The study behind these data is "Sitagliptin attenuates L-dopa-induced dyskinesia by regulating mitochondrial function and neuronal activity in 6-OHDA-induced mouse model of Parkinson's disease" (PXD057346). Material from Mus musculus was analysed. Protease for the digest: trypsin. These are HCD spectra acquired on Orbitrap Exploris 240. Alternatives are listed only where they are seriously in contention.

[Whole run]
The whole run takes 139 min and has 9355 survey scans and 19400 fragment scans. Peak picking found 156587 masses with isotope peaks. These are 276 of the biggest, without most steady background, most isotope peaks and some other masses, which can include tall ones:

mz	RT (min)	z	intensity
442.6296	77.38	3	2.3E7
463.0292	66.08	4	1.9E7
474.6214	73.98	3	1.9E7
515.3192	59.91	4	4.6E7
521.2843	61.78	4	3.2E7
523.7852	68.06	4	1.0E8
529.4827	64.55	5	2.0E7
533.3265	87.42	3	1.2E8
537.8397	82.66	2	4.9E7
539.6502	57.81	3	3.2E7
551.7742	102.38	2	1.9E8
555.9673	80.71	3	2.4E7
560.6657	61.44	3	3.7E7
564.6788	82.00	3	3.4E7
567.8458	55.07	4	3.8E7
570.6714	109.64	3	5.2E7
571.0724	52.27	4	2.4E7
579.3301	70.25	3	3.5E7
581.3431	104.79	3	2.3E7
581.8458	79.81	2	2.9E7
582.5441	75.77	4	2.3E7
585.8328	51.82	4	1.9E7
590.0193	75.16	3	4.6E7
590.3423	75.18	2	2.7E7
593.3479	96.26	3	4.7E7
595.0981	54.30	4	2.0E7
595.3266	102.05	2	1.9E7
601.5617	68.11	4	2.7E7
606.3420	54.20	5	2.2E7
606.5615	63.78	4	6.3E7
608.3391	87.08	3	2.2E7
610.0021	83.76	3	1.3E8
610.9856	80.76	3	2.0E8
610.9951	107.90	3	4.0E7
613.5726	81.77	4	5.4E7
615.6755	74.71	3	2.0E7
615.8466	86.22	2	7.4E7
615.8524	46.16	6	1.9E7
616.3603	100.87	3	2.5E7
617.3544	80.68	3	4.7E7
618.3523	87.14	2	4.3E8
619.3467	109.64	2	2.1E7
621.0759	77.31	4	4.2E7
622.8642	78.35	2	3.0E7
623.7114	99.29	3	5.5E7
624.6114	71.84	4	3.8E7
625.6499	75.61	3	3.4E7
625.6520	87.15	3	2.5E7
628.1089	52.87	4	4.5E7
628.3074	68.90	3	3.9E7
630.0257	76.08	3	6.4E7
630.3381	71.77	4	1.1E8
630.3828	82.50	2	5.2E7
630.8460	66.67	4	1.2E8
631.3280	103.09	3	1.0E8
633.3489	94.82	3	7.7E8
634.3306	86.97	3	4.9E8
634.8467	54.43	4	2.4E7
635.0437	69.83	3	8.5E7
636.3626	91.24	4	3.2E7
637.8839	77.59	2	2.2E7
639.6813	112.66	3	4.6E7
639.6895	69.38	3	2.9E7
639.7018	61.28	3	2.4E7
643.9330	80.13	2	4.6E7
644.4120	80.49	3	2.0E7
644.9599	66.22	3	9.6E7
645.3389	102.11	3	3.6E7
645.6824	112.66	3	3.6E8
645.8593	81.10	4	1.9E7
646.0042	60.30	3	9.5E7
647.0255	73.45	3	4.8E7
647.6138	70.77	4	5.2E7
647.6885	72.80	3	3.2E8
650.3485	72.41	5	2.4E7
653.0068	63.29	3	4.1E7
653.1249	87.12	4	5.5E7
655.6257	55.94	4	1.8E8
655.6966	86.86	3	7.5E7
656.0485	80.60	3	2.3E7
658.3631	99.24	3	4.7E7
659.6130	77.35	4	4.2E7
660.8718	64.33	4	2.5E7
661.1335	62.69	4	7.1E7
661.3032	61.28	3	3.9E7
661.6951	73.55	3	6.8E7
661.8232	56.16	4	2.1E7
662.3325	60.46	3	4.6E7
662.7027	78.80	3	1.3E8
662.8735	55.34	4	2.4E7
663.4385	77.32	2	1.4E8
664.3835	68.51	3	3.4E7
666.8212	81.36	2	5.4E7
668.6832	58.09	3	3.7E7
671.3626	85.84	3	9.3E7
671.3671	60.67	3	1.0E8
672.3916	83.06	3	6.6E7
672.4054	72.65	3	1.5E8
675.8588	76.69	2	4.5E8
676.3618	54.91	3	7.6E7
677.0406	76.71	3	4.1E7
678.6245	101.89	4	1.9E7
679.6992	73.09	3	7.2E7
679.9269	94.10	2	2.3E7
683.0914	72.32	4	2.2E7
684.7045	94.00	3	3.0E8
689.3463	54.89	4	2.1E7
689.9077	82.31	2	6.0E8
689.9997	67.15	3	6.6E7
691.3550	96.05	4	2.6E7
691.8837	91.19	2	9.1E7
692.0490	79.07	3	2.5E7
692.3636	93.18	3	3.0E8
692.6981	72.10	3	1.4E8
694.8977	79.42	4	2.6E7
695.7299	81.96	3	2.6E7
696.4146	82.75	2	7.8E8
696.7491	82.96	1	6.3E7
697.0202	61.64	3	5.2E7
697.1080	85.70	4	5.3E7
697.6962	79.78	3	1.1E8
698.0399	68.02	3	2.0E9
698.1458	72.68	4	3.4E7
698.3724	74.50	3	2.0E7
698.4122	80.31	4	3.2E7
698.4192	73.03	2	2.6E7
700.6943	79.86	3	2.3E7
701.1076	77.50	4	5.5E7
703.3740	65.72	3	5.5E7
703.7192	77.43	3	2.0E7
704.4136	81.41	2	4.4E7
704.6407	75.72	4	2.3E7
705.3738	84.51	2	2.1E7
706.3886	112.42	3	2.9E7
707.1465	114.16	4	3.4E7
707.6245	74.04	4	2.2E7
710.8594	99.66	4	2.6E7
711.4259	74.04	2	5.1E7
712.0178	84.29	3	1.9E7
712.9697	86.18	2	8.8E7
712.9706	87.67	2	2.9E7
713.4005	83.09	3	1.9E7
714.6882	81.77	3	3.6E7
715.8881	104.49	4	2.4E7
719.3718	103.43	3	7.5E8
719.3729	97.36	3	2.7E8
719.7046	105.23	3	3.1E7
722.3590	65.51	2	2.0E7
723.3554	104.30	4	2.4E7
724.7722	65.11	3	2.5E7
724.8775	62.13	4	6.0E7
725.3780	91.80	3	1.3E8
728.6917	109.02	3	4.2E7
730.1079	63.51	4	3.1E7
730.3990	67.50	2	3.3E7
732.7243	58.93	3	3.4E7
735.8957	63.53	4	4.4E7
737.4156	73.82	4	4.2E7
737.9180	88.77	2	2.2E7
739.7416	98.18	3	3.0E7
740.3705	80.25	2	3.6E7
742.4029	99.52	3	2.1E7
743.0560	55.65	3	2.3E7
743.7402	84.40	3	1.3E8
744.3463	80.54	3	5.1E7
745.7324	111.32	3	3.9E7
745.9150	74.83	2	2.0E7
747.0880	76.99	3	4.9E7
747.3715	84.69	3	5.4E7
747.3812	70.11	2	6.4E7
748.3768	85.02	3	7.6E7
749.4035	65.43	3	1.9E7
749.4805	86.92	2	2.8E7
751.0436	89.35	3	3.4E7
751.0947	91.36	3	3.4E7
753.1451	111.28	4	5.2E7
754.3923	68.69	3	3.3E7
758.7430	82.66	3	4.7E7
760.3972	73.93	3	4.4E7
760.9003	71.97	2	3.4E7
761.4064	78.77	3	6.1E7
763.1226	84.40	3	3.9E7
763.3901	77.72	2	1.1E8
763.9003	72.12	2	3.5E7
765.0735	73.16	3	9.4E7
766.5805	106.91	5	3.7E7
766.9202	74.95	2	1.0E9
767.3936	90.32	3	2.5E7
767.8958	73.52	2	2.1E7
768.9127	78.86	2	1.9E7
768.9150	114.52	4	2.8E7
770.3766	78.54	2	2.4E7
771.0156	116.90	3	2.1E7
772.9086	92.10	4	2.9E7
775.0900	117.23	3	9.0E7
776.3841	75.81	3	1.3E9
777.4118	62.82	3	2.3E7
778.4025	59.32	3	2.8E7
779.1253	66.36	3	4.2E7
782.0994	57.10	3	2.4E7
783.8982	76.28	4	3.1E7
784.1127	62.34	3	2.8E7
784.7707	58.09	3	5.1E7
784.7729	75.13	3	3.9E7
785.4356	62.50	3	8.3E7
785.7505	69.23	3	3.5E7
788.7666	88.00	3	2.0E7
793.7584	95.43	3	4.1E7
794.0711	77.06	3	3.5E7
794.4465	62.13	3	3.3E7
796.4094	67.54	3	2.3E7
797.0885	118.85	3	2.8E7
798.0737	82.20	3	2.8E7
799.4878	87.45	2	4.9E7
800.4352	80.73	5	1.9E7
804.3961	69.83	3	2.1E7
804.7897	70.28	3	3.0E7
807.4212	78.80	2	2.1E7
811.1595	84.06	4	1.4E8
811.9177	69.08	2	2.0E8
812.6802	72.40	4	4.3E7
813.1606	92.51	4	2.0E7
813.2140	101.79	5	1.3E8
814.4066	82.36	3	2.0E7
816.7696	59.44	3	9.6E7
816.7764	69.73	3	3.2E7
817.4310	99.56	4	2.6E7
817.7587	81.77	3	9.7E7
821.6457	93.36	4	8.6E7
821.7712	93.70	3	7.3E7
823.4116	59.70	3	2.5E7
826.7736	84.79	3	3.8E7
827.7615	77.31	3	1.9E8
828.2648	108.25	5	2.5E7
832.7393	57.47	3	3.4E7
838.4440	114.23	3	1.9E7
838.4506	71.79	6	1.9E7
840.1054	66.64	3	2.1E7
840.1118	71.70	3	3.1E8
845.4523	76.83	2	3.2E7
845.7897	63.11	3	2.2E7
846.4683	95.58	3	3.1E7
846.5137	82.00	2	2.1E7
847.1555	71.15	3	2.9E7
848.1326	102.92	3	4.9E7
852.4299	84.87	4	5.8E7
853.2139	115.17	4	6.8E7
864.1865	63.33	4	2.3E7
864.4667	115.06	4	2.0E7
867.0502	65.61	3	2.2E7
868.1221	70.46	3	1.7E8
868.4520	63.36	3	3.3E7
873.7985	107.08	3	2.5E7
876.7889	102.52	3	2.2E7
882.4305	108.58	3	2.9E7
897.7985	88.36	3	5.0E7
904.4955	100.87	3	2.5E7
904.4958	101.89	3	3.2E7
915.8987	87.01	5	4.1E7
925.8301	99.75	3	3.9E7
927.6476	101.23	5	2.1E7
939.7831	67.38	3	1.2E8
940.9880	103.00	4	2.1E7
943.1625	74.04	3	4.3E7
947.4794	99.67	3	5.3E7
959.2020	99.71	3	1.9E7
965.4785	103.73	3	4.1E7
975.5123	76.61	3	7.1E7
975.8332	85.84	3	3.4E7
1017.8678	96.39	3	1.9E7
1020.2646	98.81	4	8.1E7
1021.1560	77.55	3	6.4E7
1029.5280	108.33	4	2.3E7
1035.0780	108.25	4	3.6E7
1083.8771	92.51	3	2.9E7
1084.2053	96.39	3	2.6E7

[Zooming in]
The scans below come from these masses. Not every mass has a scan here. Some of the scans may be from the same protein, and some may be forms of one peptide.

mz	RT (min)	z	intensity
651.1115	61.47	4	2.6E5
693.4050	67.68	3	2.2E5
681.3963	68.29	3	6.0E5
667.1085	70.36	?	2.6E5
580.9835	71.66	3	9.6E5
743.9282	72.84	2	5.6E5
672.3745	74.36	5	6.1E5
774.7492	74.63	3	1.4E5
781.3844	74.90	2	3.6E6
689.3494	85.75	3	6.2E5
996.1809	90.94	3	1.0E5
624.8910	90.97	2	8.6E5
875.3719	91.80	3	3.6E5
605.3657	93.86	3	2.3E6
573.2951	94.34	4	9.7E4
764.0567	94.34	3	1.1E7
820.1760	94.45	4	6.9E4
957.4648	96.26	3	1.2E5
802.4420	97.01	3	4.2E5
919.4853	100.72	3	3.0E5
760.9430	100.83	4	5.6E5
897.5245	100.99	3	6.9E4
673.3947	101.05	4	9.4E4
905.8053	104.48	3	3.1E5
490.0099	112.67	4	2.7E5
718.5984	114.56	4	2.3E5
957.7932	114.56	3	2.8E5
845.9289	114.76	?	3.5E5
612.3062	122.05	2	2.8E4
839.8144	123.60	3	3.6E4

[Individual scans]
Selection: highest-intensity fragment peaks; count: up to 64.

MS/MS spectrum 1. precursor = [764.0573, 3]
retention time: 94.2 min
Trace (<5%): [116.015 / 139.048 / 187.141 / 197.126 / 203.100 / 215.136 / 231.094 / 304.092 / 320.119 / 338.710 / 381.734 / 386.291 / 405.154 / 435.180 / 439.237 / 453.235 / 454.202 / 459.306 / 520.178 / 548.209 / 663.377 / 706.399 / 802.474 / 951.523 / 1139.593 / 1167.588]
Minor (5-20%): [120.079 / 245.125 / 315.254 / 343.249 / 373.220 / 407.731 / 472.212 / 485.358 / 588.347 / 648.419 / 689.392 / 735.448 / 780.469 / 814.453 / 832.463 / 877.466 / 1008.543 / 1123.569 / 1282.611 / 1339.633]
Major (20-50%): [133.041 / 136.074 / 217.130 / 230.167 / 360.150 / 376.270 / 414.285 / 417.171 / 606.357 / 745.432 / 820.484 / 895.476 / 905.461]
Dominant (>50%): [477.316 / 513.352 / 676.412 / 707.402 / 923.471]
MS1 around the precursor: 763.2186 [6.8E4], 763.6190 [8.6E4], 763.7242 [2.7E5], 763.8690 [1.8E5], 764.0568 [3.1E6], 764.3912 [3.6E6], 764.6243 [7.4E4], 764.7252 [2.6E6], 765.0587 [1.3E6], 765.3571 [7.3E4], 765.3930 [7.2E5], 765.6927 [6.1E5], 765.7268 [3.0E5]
Peptide candidates:
1. (+229.16)-IAVYSC(+57.02)PFDGMITETK(+229.16) 99%
Protein: T-complex protein 1 subunit theta (Cct8, P42932)
Fragment ions: 376.270 = y(1); 477.316 = y(2); 606.357 = y(3); 707.402 = y(4); 820.484 = y(5); 951.523 = y(6); 1008.543 = y(7); 1123.569 = y(8); 343.249 = b(1); 414.285 = b(2); 513.352 = b(3); 676.412 = b(4); 923.471 = b(6); 1167.588 = b(8); 1282.611 = b(9); 1339.633 = b(10); 459.306 = y(2)-H2O; 588.347 = y(3)-H2O; 689.392 = y(4)-H2O; 802.474 = y(5)-H2O; 745.432 = b(5)-H2O; 905.461 = b(6)-H2O; 315.254 = a(1); 386.291 = a(2); 485.358 = a(3); 648.419 = a(4); 895.476 = a(6); 1139.593 = a(8); 187.141 = int. IT-CO; 197.126 = int. IT-H2O; 203.100 = int. TE-CO; 215.136 = int. IT; 217.130 = int. PF-CO; 231.094 = int. TE; 245.125 = int. PF; 304.092 = int. DGM; 320.119 = int. FDG; 360.150 = int. PFD; 405.154 = int. C(+57.02)PF; 417.171 = int. PFDG; 520.178 = int. C(+57.02)PFD; 548.209 = int. PFDGM; 120.079 = F immonium; 133.041 = C(cam) immonium; 136.074 = Y immonium; 230.167 = whole tag

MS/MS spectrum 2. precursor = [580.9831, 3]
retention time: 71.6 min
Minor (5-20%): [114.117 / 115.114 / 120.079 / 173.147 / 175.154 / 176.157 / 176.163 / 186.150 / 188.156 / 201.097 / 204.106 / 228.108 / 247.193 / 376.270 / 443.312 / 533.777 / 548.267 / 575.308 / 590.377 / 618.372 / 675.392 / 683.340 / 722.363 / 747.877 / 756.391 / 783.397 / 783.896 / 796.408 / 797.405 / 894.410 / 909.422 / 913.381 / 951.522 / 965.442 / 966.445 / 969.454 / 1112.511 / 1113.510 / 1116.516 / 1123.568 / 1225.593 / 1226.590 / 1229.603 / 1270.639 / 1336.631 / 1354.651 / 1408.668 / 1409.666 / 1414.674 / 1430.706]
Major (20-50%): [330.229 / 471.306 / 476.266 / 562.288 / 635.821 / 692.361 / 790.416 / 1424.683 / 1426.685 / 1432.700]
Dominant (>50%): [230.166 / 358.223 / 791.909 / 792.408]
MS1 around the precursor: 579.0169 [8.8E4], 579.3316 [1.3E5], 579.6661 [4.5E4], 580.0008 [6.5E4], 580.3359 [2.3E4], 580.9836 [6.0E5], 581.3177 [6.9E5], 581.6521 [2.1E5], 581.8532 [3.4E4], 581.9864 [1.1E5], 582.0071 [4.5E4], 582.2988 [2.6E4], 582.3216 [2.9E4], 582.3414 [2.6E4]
Peptide candidates: not identified

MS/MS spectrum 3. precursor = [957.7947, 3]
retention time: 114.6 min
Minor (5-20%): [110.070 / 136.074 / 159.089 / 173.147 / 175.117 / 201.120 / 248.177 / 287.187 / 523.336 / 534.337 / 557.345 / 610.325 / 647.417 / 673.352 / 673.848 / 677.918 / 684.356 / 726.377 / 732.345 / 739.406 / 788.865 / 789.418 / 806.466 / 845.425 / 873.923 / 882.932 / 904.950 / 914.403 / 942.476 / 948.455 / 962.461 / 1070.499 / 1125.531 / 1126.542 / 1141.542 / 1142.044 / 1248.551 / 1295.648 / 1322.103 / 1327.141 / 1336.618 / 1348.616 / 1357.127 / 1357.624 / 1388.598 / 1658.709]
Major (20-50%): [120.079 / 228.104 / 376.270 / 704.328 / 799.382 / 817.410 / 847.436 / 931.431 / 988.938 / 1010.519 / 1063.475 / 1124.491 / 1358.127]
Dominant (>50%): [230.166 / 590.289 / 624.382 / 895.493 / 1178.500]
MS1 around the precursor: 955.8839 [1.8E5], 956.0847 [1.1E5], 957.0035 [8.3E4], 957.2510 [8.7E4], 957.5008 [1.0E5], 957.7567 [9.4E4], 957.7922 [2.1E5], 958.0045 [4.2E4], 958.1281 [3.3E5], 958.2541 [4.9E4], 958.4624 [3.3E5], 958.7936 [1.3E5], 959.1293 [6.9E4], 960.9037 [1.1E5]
Peptide candidates:
1. (+229.16)-GSTDNLMDDIERAVDDGVN(+0.98)TFK(+229.16) 99%
Protein: T-complex protein 1 subunit theta (Cct8, P42932)
Fragment ions: 376.270 = y(1); 523.336 = y(2); 624.382 = y(3); 739.406 = y(4); 895.493 = y(6); 1010.519 = y(7); 1295.648 = y(10); 726.377 = y(11)++; 847.436 = y(13)++; 904.950 = y(14)++; 962.461 = y(15)++; 1141.542 = y(18)++; 287.187 = b(1); 590.289 = b(4); 704.328 = b(5); 817.410 = b(6); 948.455 = b(7); 1063.475 = b(8); 1178.500 = b(9); 788.865 = b(12)++; 873.923 = b(14)++; 931.431 = b(15)++; 988.938 = b(16)++; 1124.491 = b(19)++; 1248.551 = b(21)++; 789.418 = a(6); 120.079 = F immonium; 230.166 = whole tag; 1142.044 = y(18)++ 13C

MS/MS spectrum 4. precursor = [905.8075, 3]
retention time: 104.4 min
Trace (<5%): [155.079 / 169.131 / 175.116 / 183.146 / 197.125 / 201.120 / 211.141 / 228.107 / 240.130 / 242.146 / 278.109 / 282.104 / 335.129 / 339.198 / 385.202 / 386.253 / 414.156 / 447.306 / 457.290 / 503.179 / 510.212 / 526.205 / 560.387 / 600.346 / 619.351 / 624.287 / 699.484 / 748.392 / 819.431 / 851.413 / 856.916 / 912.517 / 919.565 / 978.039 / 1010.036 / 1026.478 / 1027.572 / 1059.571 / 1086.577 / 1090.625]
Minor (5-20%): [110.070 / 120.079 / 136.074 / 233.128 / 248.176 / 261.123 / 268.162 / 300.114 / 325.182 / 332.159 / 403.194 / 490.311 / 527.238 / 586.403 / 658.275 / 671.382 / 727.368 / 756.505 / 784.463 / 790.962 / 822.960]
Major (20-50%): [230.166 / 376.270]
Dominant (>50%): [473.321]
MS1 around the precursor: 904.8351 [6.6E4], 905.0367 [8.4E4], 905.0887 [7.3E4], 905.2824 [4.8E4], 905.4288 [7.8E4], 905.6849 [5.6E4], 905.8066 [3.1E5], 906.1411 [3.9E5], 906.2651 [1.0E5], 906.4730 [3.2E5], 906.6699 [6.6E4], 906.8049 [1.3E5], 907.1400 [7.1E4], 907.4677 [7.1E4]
Peptide candidates:
1. M(+15.99)LAAPINPSDINMIQGNYGLLPK(+229.16) 99%
Protein: Enoyl-[acyl-carrier-protein] reductase, mitochondrial (Mecr, Q9DCS3)
Fragment ions: 376.270 = y(1); 473.321 = y(2); 586.403 = y(3); 699.484 = y(4); 756.505 = y(5); 919.565 = y(6); 1090.625 = y(8); 261.123 = b(2); 332.159 = b(3); 403.194 = b(4); 727.368 = b(7); 1026.478 = b(10); 197.125 = b(2)-CH4SO; 268.162 = b(3)-CH4SO; 339.198 = b(4)-CH4SO; 233.128 = a(2); 183.146 = int. PI-CO; 211.141 = int. PI; 240.130 = int. AAP; 242.146 = int. IQ; 278.109 = int. NY; 282.104 = int. PSD-H2O; 300.114 = int. PSD; 325.182 = int. PIN; 335.129 = int. GNY; 414.156 = int. NPSD; 527.238 = int. PSDIN; 624.287 = int. PINPSD; 658.275 = int. PSDINM; 136.074 = Y immonium; 230.166 = whole tag

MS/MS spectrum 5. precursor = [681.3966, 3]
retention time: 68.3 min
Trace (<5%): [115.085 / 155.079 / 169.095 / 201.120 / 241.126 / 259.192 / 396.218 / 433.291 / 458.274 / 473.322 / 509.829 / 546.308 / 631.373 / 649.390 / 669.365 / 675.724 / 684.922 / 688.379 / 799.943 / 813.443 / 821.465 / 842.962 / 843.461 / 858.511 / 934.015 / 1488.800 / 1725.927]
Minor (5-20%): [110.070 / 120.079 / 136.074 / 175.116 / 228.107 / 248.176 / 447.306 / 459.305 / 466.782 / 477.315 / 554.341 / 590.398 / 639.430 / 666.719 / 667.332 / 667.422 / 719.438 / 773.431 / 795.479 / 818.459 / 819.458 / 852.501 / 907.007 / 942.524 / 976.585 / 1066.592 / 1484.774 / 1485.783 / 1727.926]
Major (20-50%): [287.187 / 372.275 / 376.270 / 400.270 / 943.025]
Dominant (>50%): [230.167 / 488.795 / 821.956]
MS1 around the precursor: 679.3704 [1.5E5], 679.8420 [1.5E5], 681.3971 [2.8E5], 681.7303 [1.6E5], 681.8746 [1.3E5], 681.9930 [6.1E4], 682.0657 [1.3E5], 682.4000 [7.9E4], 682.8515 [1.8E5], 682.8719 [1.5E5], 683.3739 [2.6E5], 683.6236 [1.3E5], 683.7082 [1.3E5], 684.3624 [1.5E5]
Peptide candidates:
1. (+229.16)-GIPGLQGVDTRELTK(+229.16) 99%
Protein: Multifunctional protein CAD (Cad, B2RQC6)
Fragment ions: 376.270 = y(1); 477.315 = y(2); 590.398 = y(3); 719.438 = y(4); 976.585 = y(6); 488.795 = y(6)++; 546.308 = y(7)++; 688.379 = y(10)++; 773.431 = y(12)++; 821.956 = y(13)++; 287.187 = b(1); 400.270 = b(2); 554.341 = b(4); 667.422 = b(5); 795.479 = b(6); 852.501 = b(7); 1066.592 = b(9); 459.305 = y(2)-H2O; 858.511 = y(5)-NH3; 813.443 = y(13)-NH3++; 259.192 = a(1); 372.275 = a(2); 639.430 = a(5); 675.724 = precursor-NH3+++; 155.079 = int. PG; 396.218 = int. PGLQ; 230.167 = whole tag

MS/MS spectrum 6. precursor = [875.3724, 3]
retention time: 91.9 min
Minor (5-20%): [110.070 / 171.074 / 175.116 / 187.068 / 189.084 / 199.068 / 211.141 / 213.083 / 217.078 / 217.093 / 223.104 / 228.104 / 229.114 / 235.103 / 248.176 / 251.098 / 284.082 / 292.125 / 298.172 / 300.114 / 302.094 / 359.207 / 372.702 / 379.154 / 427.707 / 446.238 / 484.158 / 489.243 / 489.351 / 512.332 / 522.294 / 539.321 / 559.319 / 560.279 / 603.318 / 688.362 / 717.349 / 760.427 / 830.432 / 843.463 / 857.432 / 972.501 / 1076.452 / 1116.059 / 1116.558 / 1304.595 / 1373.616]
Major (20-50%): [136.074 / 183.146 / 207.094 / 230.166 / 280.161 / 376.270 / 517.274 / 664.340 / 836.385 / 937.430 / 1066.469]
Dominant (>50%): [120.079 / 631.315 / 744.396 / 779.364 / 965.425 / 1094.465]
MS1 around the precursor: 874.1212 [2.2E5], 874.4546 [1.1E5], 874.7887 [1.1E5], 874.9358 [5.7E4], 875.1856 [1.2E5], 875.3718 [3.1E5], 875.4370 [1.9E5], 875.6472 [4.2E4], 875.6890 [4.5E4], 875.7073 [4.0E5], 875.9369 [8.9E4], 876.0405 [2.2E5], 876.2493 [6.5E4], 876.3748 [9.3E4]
Peptide candidates:
1. (+229.16)-ESAFDGEEPLSYQAEGDFSETS 90%
Protein: Vesicular glutamate transporter 3 (Slc17a8, Q8BFU8)
Fragment ions: 207.094 = y(2); 359.207 = b(1); 446.238 = b(2); 517.274 = b(3); 664.340 = b(4); 779.364 = b(5); 836.385 = b(6); 965.425 = b(7); 1094.465 = b(8); 1304.595 = b(10); 189.084 = y(2)-H2O; 1076.452 = b(8)-H2O; 1373.616 = b(11)-H2O; 937.430 = a(7); 1066.469 = a(8); 183.146 = int. PL-CO; 187.068 = int. GE; 199.068 = int. SE-H2O; 211.141 = int. PL; 217.078 = int. SE; 217.093 = int. FS-H2O; 223.104 = int. SY-CO; 235.103 = int. FS; 251.098 = int. SY; 280.161 = int. PLS-H2O; 284.082 = int. DGE-H2O; 292.125 = int. YQ; 298.172 = int. PLS; 302.094 = int. DGE; 379.154 = int. SYQ; 120.079 = F immonium; 136.074 = Y immonium; 230.166 = whole tag

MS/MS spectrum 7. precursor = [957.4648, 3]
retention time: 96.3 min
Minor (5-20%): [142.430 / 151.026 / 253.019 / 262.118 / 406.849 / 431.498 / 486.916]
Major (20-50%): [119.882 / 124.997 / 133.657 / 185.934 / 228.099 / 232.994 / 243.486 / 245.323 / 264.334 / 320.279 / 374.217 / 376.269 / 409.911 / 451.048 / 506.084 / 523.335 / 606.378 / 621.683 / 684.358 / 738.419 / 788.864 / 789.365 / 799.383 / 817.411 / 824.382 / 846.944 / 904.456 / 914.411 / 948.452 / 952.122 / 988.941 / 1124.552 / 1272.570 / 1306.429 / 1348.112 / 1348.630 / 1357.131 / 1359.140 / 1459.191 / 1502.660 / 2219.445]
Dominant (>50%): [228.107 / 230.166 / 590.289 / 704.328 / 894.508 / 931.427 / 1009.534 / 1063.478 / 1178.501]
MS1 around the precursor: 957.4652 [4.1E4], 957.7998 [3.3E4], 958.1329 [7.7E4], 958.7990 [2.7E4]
Against scan 3, this peptide measures about 0.99 Da lighter. The peaks in common include that scan's b(7), b(8), b(9), b(12)++, b(15)++, b(16)++, y(1) and y(2). Moved by the same mass, divided by the ion's charge: scan 3's y(4) to 738.419, y(6) to 894.508, y(7) to 1009.534, y(13)++ to 846.944, y(14)++ to 904.456.
Peptide candidates:
1. (+229.16)-GSTDNLMDDIERAVDDGVNTFK(+229.16) 99%
Protein: T-complex protein 1 subunit theta (Cct8, P42932)
Fragment ions: 376.269 = y(1); 523.335 = y(2); 738.419 = y(4); 894.508 = y(6); 1009.534 = y(7); 1124.552 = y(8); 846.944 = y(13)++; 904.456 = y(14)++; 374.217 = b(2); 590.289 = b(4); 704.328 = b(5); 817.411 = b(6); 948.452 = b(7); 1063.478 = b(8); 1178.501 = b(9); 788.864 = b(12)++; 824.382 = b(13)++; 931.427 = b(15)++; 988.941 = b(16)++; 230.166 = whole tag; 789.365 = b(12)++ 13C

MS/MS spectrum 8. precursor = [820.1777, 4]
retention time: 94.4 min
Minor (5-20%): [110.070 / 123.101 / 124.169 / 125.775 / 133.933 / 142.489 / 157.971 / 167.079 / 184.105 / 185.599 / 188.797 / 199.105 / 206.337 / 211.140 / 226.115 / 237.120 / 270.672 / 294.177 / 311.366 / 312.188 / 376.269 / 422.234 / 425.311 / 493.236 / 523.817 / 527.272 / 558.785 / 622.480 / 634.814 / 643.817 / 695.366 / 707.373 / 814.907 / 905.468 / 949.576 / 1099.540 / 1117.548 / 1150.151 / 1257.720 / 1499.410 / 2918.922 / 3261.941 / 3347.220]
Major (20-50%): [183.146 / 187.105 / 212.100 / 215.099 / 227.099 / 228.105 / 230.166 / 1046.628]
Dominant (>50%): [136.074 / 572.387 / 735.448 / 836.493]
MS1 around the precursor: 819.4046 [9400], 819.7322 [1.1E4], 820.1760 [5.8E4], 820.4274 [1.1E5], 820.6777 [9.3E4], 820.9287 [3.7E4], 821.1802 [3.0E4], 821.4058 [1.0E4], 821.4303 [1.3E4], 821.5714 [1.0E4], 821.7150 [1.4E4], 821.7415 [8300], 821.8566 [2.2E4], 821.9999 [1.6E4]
Peptide candidates: no reliable match

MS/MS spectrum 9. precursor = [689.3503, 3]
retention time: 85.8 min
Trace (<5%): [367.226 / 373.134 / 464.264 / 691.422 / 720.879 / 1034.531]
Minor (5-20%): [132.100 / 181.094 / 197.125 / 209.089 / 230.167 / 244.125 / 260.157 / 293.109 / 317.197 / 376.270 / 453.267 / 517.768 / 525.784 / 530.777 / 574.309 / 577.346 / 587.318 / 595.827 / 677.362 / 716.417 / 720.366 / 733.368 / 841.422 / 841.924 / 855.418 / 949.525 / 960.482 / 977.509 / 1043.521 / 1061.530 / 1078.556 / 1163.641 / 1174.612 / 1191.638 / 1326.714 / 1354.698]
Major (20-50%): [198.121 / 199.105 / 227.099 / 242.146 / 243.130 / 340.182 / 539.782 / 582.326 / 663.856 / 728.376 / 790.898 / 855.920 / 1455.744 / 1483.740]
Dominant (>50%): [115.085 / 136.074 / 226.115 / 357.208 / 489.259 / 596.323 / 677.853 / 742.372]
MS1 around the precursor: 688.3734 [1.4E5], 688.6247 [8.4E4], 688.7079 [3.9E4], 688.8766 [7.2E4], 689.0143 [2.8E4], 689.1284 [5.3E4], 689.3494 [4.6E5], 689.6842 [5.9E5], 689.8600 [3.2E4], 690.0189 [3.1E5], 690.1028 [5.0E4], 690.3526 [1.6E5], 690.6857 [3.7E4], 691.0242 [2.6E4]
Peptide candidates:
1. (+229.16)-SFLREDTLYEPEPQI 99%
Protein: Inositol polyphosphate 5-phosphatase K (Inpp5k, Q8C5L6)
Fragment ions: 132.100 = y(1); 260.157 = y(2); 357.208 = y(3); 317.197 = b(1); 464.264 = b(2); 577.346 = b(3); 367.226 = b(4)++; 977.509 = b(6); 489.259 = b(6)++; 1078.556 = b(7); 539.782 = b(7)++; 1191.638 = b(8); 596.323 = b(8)++; 1354.698 = b(9); 677.853 = b(9)++; 1483.740 = b(10); 742.372 = b(10)++; 790.898 = b(11)++; 855.418 = b(12)++; 242.146 = y(2)-H2O; 243.130 = y(2)-NH3; 340.182 = y(3)-NH3; 716.417 = b(4)-NH3; 960.482 = b(6)-NH3; 1061.530 = b(7)-NH3; 530.777 = b(7)-H2O++; 1174.612 = b(8)-NH3; 587.318 = b(8)-H2O++; 733.368 = b(10)-H2O++; 1163.641 = a(8); 1455.744 = a(10); 198.121 = int. PQ-CO; 199.105 = int. EP-CO; 209.089 = int. EP-H2O; 226.115 = int. PQ; 227.099 = int. EP; 293.109 = int. YE; 136.074 = Y immonium; 230.167 = whole tag; 855.920 = b(12)++ 13C

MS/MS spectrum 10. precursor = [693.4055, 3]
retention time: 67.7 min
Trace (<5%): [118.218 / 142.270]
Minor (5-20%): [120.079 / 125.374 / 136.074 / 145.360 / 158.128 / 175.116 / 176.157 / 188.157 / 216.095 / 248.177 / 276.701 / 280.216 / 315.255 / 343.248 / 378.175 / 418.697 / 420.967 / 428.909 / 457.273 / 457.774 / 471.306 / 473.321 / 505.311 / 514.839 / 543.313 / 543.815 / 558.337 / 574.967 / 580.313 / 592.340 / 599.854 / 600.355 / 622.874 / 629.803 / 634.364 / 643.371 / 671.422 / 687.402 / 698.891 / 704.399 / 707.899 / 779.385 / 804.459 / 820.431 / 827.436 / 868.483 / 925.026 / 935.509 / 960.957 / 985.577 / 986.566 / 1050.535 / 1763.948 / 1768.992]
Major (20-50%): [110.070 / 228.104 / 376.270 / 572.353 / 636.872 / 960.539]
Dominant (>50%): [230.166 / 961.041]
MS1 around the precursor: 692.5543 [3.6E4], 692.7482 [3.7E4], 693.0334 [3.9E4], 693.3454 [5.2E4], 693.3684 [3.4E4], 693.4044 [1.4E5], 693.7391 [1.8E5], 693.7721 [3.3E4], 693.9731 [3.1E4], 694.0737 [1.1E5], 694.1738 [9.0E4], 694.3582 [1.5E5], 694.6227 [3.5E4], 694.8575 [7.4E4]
Peptide candidates:
1. (+229.16)-IQSLK(+229.16)DEITSEK(+229.16) 99%
Protein: Intraflagellar transport protein 52 homolog (Ift52, Q62559)
Fragment ions: 376.270 = y(1); 505.311 = y(2); 592.340 = y(3); 935.509 = y(6); 1050.535 = y(7); 704.399 = y(8)++; 804.459 = y(10)++; 868.483 = y(11)++; 343.248 = b(1); 471.306 = b(2); 558.337 = b(3); 671.422 = b(4); 514.839 = b(5)++; 572.353 = b(6)++; 636.872 = b(7)++; 315.255 = a(1); 687.402 = precursor-H2O+++; 230.166 = whole tag

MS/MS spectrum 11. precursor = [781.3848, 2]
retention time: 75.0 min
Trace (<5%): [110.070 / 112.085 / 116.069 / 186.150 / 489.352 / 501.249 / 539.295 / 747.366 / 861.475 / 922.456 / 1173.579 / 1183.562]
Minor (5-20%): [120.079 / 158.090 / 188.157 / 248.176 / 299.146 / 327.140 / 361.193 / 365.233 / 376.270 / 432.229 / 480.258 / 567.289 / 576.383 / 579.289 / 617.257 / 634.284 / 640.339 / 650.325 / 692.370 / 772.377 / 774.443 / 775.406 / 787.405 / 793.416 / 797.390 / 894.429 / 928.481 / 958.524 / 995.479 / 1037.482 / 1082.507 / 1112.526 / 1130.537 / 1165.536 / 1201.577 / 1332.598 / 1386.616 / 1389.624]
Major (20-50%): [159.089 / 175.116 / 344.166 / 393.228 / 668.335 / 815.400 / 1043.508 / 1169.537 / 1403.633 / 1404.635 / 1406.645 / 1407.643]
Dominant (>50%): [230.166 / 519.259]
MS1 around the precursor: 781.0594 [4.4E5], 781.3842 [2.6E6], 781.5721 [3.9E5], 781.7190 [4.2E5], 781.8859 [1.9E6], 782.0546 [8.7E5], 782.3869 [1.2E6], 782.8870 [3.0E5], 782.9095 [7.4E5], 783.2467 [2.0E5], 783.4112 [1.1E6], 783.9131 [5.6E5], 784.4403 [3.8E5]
Peptide candidates:
1. (+229.16)-YSSTFLDSAWR 99%
Protein: Phosphofurin acidic cluster sorting protein 1 (Pacs1, Q8K212)
Fragment ions: 175.116 = y(1); 361.193 = y(2); 432.229 = y(3); 519.259 = y(4); 634.284 = y(5); 747.366 = y(6); 894.429 = y(7); 995.479 = y(8); 1082.507 = y(9); 1169.537 = y(10); 393.228 = b(1); 480.258 = b(2); 567.289 = b(3); 668.335 = b(4); 815.400 = b(5); 928.481 = b(6); 1043.508 = b(7); 1130.537 = b(8); 1201.577 = b(9); 158.090 = y(1)-NH3; 344.166 = y(2)-NH3; 501.249 = y(4)-H2O; 617.257 = y(5)-NH3; 650.325 = b(4)-H2O; 797.390 = b(5)-H2O; 1112.526 = b(8)-H2O; 1183.562 = b(9)-H2O; 365.233 = a(1); 539.295 = a(3); 640.339 = a(4); 787.405 = a(5); 1173.579 = a(9); 772.377 = precursor-H2O++; 112.085 = R-NH3 immonium; 120.079 = F immonium; 159.089 = W immonium; 230.166 = whole tag

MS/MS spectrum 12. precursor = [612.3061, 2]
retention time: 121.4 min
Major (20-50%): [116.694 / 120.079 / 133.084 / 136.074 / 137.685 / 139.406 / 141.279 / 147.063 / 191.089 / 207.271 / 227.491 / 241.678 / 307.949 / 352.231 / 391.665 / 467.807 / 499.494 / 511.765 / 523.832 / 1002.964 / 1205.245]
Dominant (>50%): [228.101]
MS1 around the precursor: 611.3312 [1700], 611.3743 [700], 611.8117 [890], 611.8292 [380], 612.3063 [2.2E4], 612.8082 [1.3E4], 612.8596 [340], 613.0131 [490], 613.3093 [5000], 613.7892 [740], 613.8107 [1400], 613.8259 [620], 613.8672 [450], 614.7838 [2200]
Peptide candidates: no confident match

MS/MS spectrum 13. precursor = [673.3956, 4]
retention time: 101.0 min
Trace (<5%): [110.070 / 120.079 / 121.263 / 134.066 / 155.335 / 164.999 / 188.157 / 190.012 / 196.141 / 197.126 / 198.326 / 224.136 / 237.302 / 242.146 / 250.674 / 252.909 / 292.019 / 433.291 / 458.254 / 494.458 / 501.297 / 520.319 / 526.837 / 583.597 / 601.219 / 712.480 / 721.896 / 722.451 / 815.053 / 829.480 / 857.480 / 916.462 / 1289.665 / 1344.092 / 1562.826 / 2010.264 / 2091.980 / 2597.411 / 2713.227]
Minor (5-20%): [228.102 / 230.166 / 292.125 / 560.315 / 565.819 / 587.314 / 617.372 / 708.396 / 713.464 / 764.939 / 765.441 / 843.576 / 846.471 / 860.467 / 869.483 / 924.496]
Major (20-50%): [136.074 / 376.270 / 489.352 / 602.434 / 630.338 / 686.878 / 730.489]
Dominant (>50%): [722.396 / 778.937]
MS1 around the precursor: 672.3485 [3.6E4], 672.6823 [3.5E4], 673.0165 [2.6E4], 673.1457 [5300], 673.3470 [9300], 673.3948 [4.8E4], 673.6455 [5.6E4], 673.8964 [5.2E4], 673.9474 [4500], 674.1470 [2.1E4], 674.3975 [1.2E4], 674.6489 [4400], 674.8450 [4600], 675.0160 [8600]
Peptide candidates:
1. (+229.16)-LEN(+0.98)GK(+229.16)EELALYQIQLLK(+229.16) 95%
Protein: Bifunctional coenzyme A synthase (Coasy, Q9DBL7)
Fragment ions: 376.270 = y(1); 489.352 = y(2); 602.434 = y(3); 730.489 = y(4); 843.576 = y(5); 587.314 = b(3); 501.297 = b(5)++; 565.819 = b(6)++; 630.338 = b(7)++; 686.878 = b(8)++; 722.396 = b(9)++; 778.937 = b(10)++; 860.467 = b(11)++; 924.496 = b(12)++; 712.480 = y(4)-H2O; 713.464 = y(4)-NH3; 242.146 = int. QI; 292.125 = int. YQ; 136.074 = Y immonium; 230.166 = whole tag

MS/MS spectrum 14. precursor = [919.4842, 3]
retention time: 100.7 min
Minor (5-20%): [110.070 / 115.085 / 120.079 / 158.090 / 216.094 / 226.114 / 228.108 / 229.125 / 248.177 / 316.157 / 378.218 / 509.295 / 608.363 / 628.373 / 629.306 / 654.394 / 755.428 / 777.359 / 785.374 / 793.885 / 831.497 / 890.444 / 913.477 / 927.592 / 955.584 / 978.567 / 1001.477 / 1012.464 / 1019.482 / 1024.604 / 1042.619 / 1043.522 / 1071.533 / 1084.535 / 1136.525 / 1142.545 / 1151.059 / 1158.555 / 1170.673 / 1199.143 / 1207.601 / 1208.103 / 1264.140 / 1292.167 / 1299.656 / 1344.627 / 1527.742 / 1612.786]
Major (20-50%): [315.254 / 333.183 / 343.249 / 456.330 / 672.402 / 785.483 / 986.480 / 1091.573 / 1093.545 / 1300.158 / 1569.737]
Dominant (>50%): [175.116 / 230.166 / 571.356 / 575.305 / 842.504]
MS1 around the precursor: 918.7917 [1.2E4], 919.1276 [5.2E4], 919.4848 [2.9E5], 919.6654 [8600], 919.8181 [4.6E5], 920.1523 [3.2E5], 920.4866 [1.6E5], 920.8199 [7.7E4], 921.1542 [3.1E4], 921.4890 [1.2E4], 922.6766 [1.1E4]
Peptide candidates:
1. (+229.16)-LLDTIGISQPQWRELSDLESAR 99%
Protein: Multifunctional protein CAD (Cad, B2RQC6)
Fragment ions: 175.116 = y(1); 333.183 = y(3); 575.305 = y(5); 777.359 = y(7); 890.444 = y(8); 1019.482 = y(9); 793.885 = y(13)++; 986.480 = y(17)++; 1093.545 = y(19)++; 1151.059 = y(20)++; 1207.601 = y(21)++; 343.249 = b(1); 456.330 = b(2); 571.356 = b(3); 672.402 = b(4); 785.483 = b(5); 842.504 = b(6); 955.584 = b(7); 1042.619 = b(8); 1170.673 = b(9); 1091.573 = b(17)++; 158.090 = y(1)-NH3; 229.125 = y(2)-NH3; 316.157 = y(3)-NH3; 1001.477 = y(9)-H2O; 1158.555 = y(10)-NH3; 1344.627 = y(11)-NH3; 1569.737 = y(13)-NH3; 785.374 = y(13)-NH3++; 1084.535 = y(19)-H2O++; 1142.545 = y(20)-NH3++; 654.394 = b(4)-H2O; 1024.604 = b(8)-H2O; 315.254 = a(1); 927.592 = a(7); 913.477 = precursor-H2O+++; 216.094 = int. SQ; 226.114 = int. QP; 230.166 = whole tag; 1208.103 = y(21)++ 13C

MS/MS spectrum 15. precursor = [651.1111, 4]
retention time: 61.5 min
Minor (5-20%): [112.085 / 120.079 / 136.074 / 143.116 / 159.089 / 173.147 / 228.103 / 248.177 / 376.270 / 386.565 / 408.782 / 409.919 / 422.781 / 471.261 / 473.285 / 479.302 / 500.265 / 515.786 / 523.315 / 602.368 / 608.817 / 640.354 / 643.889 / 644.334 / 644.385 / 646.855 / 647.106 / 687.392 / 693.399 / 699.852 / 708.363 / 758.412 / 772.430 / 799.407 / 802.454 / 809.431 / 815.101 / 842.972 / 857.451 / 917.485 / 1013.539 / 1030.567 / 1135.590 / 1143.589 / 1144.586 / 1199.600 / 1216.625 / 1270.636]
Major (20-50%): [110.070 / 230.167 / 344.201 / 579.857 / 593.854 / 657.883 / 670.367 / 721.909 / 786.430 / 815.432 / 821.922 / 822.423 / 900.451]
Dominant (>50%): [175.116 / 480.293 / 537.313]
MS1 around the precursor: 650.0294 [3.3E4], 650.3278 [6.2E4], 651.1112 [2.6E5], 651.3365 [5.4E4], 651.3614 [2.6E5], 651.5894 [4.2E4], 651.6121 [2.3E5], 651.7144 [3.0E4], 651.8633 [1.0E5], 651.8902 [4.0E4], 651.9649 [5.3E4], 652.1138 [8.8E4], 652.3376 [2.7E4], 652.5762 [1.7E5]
Peptide candidates:
1. (+229.16)-TGK(+229.16)VDNIQAGELTEGIWRR 99%
Protein: FACT complex subunit SSRP1 (Ssrp1, Q08943)
Fragment ions: 175.116 = y(1); 687.392 = y(5); 344.201 = y(5)++; 917.485 = y(7); 1030.567 = y(8); 515.786 = y(8)++; 1216.625 = y(10); 608.817 = y(10)++; 644.334 = y(11)++; 708.363 = y(12)++; 821.922 = y(14)++; 422.781 = b(4)++; 480.293 = b(5)++; 537.313 = b(6)++; 593.854 = b(7)++; 657.883 = b(8)++; 693.399 = b(9)++; 721.909 = b(10)++; 786.430 = b(11)++; 842.972 = b(12)++; 500.265 = y(3)-NH3; 670.367 = y(5)-NH3; 799.407 = y(6)-NH3; 900.451 = y(7)-NH3; 1013.539 = y(8)-NH3; 1199.600 = y(10)-NH3; 1270.636 = y(11)-NH3; 699.852 = y(12)-NH3++; 646.855 = precursor-NH3++++; 112.085 = R-NH3 immonium; 159.089 = W immonium; 230.167 = whole tag; 647.106 = precursor-NH3++++ 13C; 822.423 = y(14)++ 13C

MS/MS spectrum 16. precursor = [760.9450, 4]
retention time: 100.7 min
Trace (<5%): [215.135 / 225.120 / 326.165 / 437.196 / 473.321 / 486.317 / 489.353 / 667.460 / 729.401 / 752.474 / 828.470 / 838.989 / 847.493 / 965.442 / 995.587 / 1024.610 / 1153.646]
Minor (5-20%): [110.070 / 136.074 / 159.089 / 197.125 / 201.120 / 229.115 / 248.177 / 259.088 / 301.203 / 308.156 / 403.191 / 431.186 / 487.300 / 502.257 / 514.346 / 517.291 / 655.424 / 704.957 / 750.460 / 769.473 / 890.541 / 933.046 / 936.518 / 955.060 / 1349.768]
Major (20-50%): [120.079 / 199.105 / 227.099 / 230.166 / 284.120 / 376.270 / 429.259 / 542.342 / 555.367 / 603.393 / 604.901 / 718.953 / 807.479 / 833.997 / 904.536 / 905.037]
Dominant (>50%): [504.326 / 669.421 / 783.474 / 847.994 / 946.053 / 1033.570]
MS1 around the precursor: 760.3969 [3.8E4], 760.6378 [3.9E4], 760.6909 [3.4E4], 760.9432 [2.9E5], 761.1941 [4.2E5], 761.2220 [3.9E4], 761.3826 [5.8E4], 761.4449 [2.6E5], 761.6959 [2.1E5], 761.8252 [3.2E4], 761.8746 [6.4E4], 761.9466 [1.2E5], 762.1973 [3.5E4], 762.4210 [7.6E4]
Peptide candidates:
1. (+229.16)-AQLPLK(+229.16)VEVEEITVPEGFVQK(+229.16) 99%
Protein: L-fucose kinase (Fcsk, Q7TMC8)
Fragment ions: 376.270 = y(1); 504.326 = y(2); 603.393 = y(3); 750.460 = y(4); 807.479 = y(5); 936.518 = y(6); 1033.570 = y(7); 517.291 = y(7)++; 301.203 = b(1); 429.259 = b(2); 542.342 = b(3); 752.474 = b(5); 555.367 = b(6)++; 604.901 = b(7)++; 669.421 = b(8)++; 718.953 = b(9)++; 783.474 = b(10)++; 847.994 = b(11)++; 904.536 = b(12)++; 955.060 = b(13)++; 486.317 = y(2)-H2O; 487.300 = y(2)-NH3; 729.401 = y(11)-H2O++; 838.989 = b(11)-H2O++; 946.053 = b(13)-H2O++; 995.587 = b(14)-H2O++; 514.346 = a(3); 197.125 = int. VP; 199.105 = int. PE-CO; 201.120 = int. TV; 215.135 = int. IT; 227.099 = int. PE; 229.115 = int. VE; 259.088 = int. EE; 284.120 = int. PEG; 308.156 = int. VPE-H2O; 326.165 = int. VPE; 431.186 = int. PEGF; 667.460 = int. PLK(+229.16)V; 120.079 = F immonium; 230.166 = whole tag; 905.037 = b(12)++ 13C

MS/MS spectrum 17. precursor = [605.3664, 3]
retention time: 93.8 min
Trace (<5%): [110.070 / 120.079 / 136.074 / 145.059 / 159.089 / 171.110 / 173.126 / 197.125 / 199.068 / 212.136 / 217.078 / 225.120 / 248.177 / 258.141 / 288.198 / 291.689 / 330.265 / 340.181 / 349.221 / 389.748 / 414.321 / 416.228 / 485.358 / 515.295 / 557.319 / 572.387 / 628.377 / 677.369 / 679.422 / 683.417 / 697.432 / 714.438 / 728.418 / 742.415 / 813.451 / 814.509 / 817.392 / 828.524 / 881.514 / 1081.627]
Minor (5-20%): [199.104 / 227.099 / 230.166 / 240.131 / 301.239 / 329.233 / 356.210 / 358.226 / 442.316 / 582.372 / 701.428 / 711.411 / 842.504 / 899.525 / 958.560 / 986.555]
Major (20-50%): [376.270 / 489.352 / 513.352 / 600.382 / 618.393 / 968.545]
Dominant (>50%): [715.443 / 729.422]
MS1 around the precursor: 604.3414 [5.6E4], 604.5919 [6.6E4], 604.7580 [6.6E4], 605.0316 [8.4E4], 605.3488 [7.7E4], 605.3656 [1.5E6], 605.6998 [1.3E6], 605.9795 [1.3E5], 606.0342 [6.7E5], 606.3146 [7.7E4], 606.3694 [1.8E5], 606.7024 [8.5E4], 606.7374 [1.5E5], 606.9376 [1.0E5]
Peptide candidates:
1. (+229.16)-VIASELGSLPELK(+229.16) 99%
Protein: Leucine--tRNA ligase, cytoplasmic (Lars1, Q8BMJ2)
Fragment ions: 376.270 = y(1); 489.352 = y(2); 618.393 = y(3); 715.443 = y(4); 358.226 = y(4)++; 828.524 = y(5); 329.233 = b(1); 442.316 = b(2); 513.352 = b(3); 600.382 = b(4); 729.422 = b(5); 842.504 = b(6); 899.525 = b(7); 986.555 = b(8); 697.432 = y(4)-H2O; 349.221 = y(4)-H2O++; 582.372 = b(4)-H2O; 711.411 = b(5)-H2O; 881.514 = b(7)-H2O; 968.545 = b(8)-H2O; 1081.627 = b(9)-H2O; 301.239 = a(1); 414.321 = a(2); 485.358 = a(3); 572.387 = a(4); 701.428 = a(5); 814.509 = a(6); 958.560 = a(8); 145.059 = int. GS; 171.110 = int. LG; 199.068 = int. SE-H2O; 199.104 = int. PE-CO; 217.078 = int. SE; 227.099 = int. PE; 240.131 = int. LGS-H2O; 258.141 = int. LGS; 340.181 = int. LPE; 230.166 = whole tag

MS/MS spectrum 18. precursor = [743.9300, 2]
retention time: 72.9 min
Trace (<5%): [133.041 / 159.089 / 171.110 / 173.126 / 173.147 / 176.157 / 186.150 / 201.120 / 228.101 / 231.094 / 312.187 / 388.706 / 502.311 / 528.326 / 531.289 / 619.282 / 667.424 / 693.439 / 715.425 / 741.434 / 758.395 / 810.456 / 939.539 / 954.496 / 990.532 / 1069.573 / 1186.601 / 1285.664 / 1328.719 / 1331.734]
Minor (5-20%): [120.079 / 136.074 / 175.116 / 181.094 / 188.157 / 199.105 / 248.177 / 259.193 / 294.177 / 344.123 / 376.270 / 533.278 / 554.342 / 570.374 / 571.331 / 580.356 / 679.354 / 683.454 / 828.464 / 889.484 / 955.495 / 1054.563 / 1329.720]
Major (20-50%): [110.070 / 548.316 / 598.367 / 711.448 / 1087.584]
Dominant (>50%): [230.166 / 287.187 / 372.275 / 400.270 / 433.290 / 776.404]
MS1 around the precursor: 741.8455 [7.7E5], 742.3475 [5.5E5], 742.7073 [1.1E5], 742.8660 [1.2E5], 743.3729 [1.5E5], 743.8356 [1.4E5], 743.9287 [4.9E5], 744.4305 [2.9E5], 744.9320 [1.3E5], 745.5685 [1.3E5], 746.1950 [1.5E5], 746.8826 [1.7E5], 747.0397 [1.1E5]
Peptide candidates:
1. (+229.16)-GIPTLPMN(+0.98)GK(+229.16) 99%
Protein: Sodium channel protein type 2 subunit alpha (Scn2a, B1AWN6)
Fragment ions: 376.270 = y(1); 433.290 = y(2); 548.316 = y(3); 679.354 = y(4); 776.404 = y(5); 388.706 = y(5)++; 889.484 = y(6); 990.532 = y(7); 1087.584 = y(8); 287.187 = b(1); 400.270 = b(2); 598.367 = b(4); 711.448 = b(5); 939.539 = b(7); 1054.563 = b(8); 531.289 = y(3)-NH3; 1069.573 = y(8)-H2O; 580.356 = b(4)-H2O; 693.439 = b(5)-H2O; 259.193 = a(1); 372.275 = a(2); 570.374 = a(4); 683.454 = a(5); 171.110 = int. PT-CO; 181.094 = int. PT-H2O; 199.105 = int. PT; 294.177 = int. IPT-H2O; 312.187 = int. IPT; 344.123 = int. PMN(+0.98); 230.166 = whole tag

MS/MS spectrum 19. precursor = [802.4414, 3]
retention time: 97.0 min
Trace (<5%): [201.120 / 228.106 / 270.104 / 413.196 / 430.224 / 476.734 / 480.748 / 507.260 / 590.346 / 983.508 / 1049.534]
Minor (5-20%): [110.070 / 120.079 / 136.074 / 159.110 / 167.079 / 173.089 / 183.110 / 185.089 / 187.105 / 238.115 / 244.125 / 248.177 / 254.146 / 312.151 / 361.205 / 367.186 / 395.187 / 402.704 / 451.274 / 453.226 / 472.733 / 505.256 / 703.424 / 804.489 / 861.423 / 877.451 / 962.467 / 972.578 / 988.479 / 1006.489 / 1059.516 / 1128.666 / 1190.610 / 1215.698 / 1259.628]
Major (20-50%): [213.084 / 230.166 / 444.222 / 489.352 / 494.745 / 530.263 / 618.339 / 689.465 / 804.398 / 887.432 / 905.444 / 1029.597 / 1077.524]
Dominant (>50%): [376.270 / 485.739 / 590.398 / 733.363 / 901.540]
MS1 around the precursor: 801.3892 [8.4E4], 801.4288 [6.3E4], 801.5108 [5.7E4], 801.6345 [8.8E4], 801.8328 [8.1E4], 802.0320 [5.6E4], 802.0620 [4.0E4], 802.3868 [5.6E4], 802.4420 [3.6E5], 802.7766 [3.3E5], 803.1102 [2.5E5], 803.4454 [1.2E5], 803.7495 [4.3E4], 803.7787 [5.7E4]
Peptide candidates:
1. (+229.16)-MSGIDATTALSVGAPDVTLK(+229.16) 99%
Protein: AHNAK nucleoprotein (Ahnak, E9Q616)
Fragment ions: 376.270 = y(1); 489.352 = y(2); 590.398 = y(3); 689.465 = y(4); 804.489 = y(5); 901.540 = y(6); 451.274 = y(6)++; 972.578 = y(7); 1029.597 = y(8); 1128.666 = y(9); 1215.698 = y(10); 361.205 = b(1); 505.256 = b(3); 618.339 = b(4); 733.363 = b(5); 804.398 = b(6); 905.444 = b(7); 1006.489 = b(8); 1077.524 = b(9); 1190.610 = b(10); 430.224 = b(2)-H2O; 887.432 = b(7)-H2O; 988.479 = b(8)-H2O; 1059.516 = b(9)-H2O; 1259.628 = b(11)-H2O; 590.346 = a(4); 877.451 = a(7); 1049.534 = a(9); 159.110 = int. SV-CO; 173.089 = int. AT; 183.110 = int. LS-H2O; 185.089 = int. PD-CO; 187.105 = int. SV; 201.120 = int. LS; 213.084 = int. PD; 244.125 = int. SVG; 312.151 = int. PDV; 413.196 = int. PDVT; 230.166 = whole tag

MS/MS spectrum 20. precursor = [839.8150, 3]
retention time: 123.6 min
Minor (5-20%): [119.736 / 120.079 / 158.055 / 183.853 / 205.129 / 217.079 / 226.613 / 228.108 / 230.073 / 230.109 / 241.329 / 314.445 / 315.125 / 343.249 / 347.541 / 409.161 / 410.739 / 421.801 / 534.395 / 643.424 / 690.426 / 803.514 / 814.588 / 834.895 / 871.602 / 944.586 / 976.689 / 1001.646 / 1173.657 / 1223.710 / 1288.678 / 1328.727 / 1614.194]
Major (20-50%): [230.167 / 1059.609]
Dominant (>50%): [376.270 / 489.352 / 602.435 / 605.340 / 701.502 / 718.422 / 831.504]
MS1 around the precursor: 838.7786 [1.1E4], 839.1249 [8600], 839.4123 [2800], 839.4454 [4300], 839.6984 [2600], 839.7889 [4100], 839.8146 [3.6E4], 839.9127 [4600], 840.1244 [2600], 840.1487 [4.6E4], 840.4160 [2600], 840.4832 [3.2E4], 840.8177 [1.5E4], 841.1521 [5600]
Peptide candidates:
1. (+229.16)-IFDIIIDNDTQEGIVILK(+229.16) 99%
Protein: Cadherin 19, type 2 (Cdh19, E9Q3A7)
Fragment ions: 376.270 = y(1); 489.352 = y(2); 602.435 = y(3); 701.502 = y(4); 814.588 = y(5); 871.602 = y(6); 343.249 = b(1); 605.340 = b(3); 718.422 = b(4); 831.504 = b(5); 944.586 = b(6); 1059.609 = b(7); 1173.657 = b(8); 1288.678 = b(9); 690.426 = a(4); 803.514 = a(5); 217.079 = int. DT; 230.073 = int. DN; 230.109 = int. TQ; 315.125 = int. QEG; 120.079 = F immonium; 230.167 = whole tag

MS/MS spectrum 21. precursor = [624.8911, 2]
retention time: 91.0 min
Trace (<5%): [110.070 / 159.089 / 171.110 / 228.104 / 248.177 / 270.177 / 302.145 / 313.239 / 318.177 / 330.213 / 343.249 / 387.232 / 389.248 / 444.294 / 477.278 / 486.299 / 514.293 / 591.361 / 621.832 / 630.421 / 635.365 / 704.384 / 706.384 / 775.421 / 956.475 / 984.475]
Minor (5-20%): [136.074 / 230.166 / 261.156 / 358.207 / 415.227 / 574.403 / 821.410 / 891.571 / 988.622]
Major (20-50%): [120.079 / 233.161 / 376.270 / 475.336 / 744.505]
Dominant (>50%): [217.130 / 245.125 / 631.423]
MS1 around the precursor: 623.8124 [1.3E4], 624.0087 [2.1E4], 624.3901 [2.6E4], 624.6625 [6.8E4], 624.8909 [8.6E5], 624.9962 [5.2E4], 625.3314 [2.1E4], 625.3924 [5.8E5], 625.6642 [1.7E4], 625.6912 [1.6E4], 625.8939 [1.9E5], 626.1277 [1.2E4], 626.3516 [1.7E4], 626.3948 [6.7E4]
Peptide candidates:
1. FIPFIGVVK(+229.16) 99%
Protein: Phosphofurin acidic cluster sorting protein 1 (Pacs1, Q8K212)
Fragment ions: 376.270 = y(1); 475.336 = y(2); 574.403 = y(3); 631.423 = y(4); 744.505 = y(5); 891.571 = y(6); 988.622 = y(7); 261.156 = b(2); 358.207 = b(3); 486.299 = y(7)-NH3++; 233.161 = a(2); 330.213 = a(3); 171.110 = int. IG; 217.130 = int. PF-CO; 245.125 = int. PF; 270.177 = int. IGV; 318.177 = int. FIG; 415.227 = int. PFIG; 514.293 = int. PFIGV; 120.079 = F immonium; 230.166 = whole tag

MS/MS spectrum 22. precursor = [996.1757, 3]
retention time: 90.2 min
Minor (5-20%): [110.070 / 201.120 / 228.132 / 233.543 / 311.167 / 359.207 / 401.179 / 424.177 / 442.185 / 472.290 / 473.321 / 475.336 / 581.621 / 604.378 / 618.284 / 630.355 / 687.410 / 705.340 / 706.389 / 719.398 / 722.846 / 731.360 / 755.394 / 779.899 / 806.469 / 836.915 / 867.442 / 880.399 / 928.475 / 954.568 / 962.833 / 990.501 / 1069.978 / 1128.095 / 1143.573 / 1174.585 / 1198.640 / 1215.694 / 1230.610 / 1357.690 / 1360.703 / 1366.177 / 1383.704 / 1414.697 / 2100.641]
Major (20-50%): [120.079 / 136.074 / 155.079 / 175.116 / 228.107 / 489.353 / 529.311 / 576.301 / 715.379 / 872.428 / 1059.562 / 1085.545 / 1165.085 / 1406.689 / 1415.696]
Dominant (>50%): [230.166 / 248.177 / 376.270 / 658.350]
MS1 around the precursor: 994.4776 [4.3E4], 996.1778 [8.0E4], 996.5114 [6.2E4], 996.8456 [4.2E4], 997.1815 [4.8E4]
Peptide candidates: no confident match

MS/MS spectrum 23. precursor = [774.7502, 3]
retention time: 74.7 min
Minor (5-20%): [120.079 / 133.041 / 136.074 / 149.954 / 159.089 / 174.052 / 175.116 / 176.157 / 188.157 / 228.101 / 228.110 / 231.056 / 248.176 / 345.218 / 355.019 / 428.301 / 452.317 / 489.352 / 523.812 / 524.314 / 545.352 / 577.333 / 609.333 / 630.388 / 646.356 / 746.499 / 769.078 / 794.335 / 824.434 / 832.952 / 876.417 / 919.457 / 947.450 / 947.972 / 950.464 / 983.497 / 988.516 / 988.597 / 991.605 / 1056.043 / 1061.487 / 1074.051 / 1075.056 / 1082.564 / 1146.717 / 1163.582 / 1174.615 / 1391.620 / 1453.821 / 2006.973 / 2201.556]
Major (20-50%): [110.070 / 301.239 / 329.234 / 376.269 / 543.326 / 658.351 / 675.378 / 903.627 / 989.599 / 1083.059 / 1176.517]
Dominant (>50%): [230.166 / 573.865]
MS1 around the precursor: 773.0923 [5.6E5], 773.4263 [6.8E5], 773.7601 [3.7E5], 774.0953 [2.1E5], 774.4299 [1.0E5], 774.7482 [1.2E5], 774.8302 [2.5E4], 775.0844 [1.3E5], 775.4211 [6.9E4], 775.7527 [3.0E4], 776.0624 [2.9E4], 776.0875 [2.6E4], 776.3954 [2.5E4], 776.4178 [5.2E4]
Peptide candidates: no confident match

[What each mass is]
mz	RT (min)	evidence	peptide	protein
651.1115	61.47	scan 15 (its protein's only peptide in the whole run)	(+229.16)-TGK(+229.16)VDNIQAGELTEGIWRR	Ssrp1 (rests on one peptide)
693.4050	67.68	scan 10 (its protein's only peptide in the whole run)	(+229.16)-IQSLK(+229.16)DEITSEK(+229.16)	Ift52 (rests on one peptide)
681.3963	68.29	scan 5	(+229.16)-GIPGLQGVDTRELTK(+229.16)	Cad
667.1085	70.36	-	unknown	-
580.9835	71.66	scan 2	unknown	-
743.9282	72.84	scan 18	(+229.16)-GIPTLPMN(+0.98)GK(+229.16)	Scn2a
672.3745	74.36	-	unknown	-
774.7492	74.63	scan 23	unknown	-
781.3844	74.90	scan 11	(+229.16)-YSSTFLDSAWR	Pacs1
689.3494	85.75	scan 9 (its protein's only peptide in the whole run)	(+229.16)-SFLREDTLYEPEPQI	Inpp5k (rests on one peptide)
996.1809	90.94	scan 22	unknown	-
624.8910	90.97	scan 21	FIPFIGVVK(+229.16)	Pacs1
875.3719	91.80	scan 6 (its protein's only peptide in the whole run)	(+229.16)-ESAFDGEEPLSYQAEGDFSETS	Slc17a8 (rests on one peptide)
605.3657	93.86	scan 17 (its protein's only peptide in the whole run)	(+229.16)-VIASELGSLPELK(+229.16)	Lars1 (rests on one peptide)
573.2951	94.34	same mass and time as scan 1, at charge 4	(+229.16)-IAVYSC(+57.02)PFDGMITETK(+229.16)	Cct8
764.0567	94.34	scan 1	(+229.16)-IAVYSC(+57.02)PFDGMITETK(+229.16)	Cct8
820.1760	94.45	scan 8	unknown	-
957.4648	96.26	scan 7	(+229.16)-GSTDNLMDDIERAVDDGVNTFK(+229.16)	Cct8
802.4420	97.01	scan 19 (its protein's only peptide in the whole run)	(+229.16)-MSGIDATTALSVGAPDVTLK(+229.16)	Ahnak (rests on one peptide)
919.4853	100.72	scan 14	(+229.16)-LLDTIGISQPQWRELSDLESAR	Cad
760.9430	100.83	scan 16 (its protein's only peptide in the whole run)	(+229.16)-AQLPLK(+229.16)VEVEEITVPEGFVQK(+229.16)	Fcsk (rests on one peptide)
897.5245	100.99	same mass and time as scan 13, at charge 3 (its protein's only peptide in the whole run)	(+229.16)-LEN(+0.98)GK(+229.16)EELALYQIQLLK(+229.16)	Coasy (rests on one peptide)
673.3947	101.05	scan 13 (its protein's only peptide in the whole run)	(+229.16)-LEN(+0.98)GK(+229.16)EELALYQIQLLK(+229.16)	Coasy (rests on one peptide)
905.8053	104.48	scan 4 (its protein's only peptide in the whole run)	M(+15.99)LAAPINPSDINMIQGNYGLLPK(+229.16)	Mecr (rests on one peptide)
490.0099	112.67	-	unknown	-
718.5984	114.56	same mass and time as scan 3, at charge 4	(+229.16)-GSTDNLMDDIERAVDDGVN(+0.98)TFK(+229.16)	Cct8
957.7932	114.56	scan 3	(+229.16)-GSTDNLMDDIERAVDDGVN(+0.98)TFK(+229.16)	Cct8
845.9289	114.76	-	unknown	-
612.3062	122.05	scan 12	unknown	-
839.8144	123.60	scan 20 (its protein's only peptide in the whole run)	(+229.16)-IFDIIIDNDTQEGIVILK(+229.16)	Cdh19 (rests on one peptide)

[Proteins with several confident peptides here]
- Scans 1, 3 and 7: 2 peptides of T-complex protein 1 subunit theta (Cct8, P42932). These scans cover residues 239-254 and 379-400 of its 548 residues.
- Scans 5 and 14: 2 peptides of Multifunctional protein CAD (Cad, B2RQC6). These scans cover residues 112-126 and 1054-1075 of its 2225 residues.
- Scans 11 and 21: 2 peptides of Phosphofurin acidic cluster sorting protein 1 (Pacs1, Q8K212). These scans cover residues 678-688 and 743-751 of its 961 residues.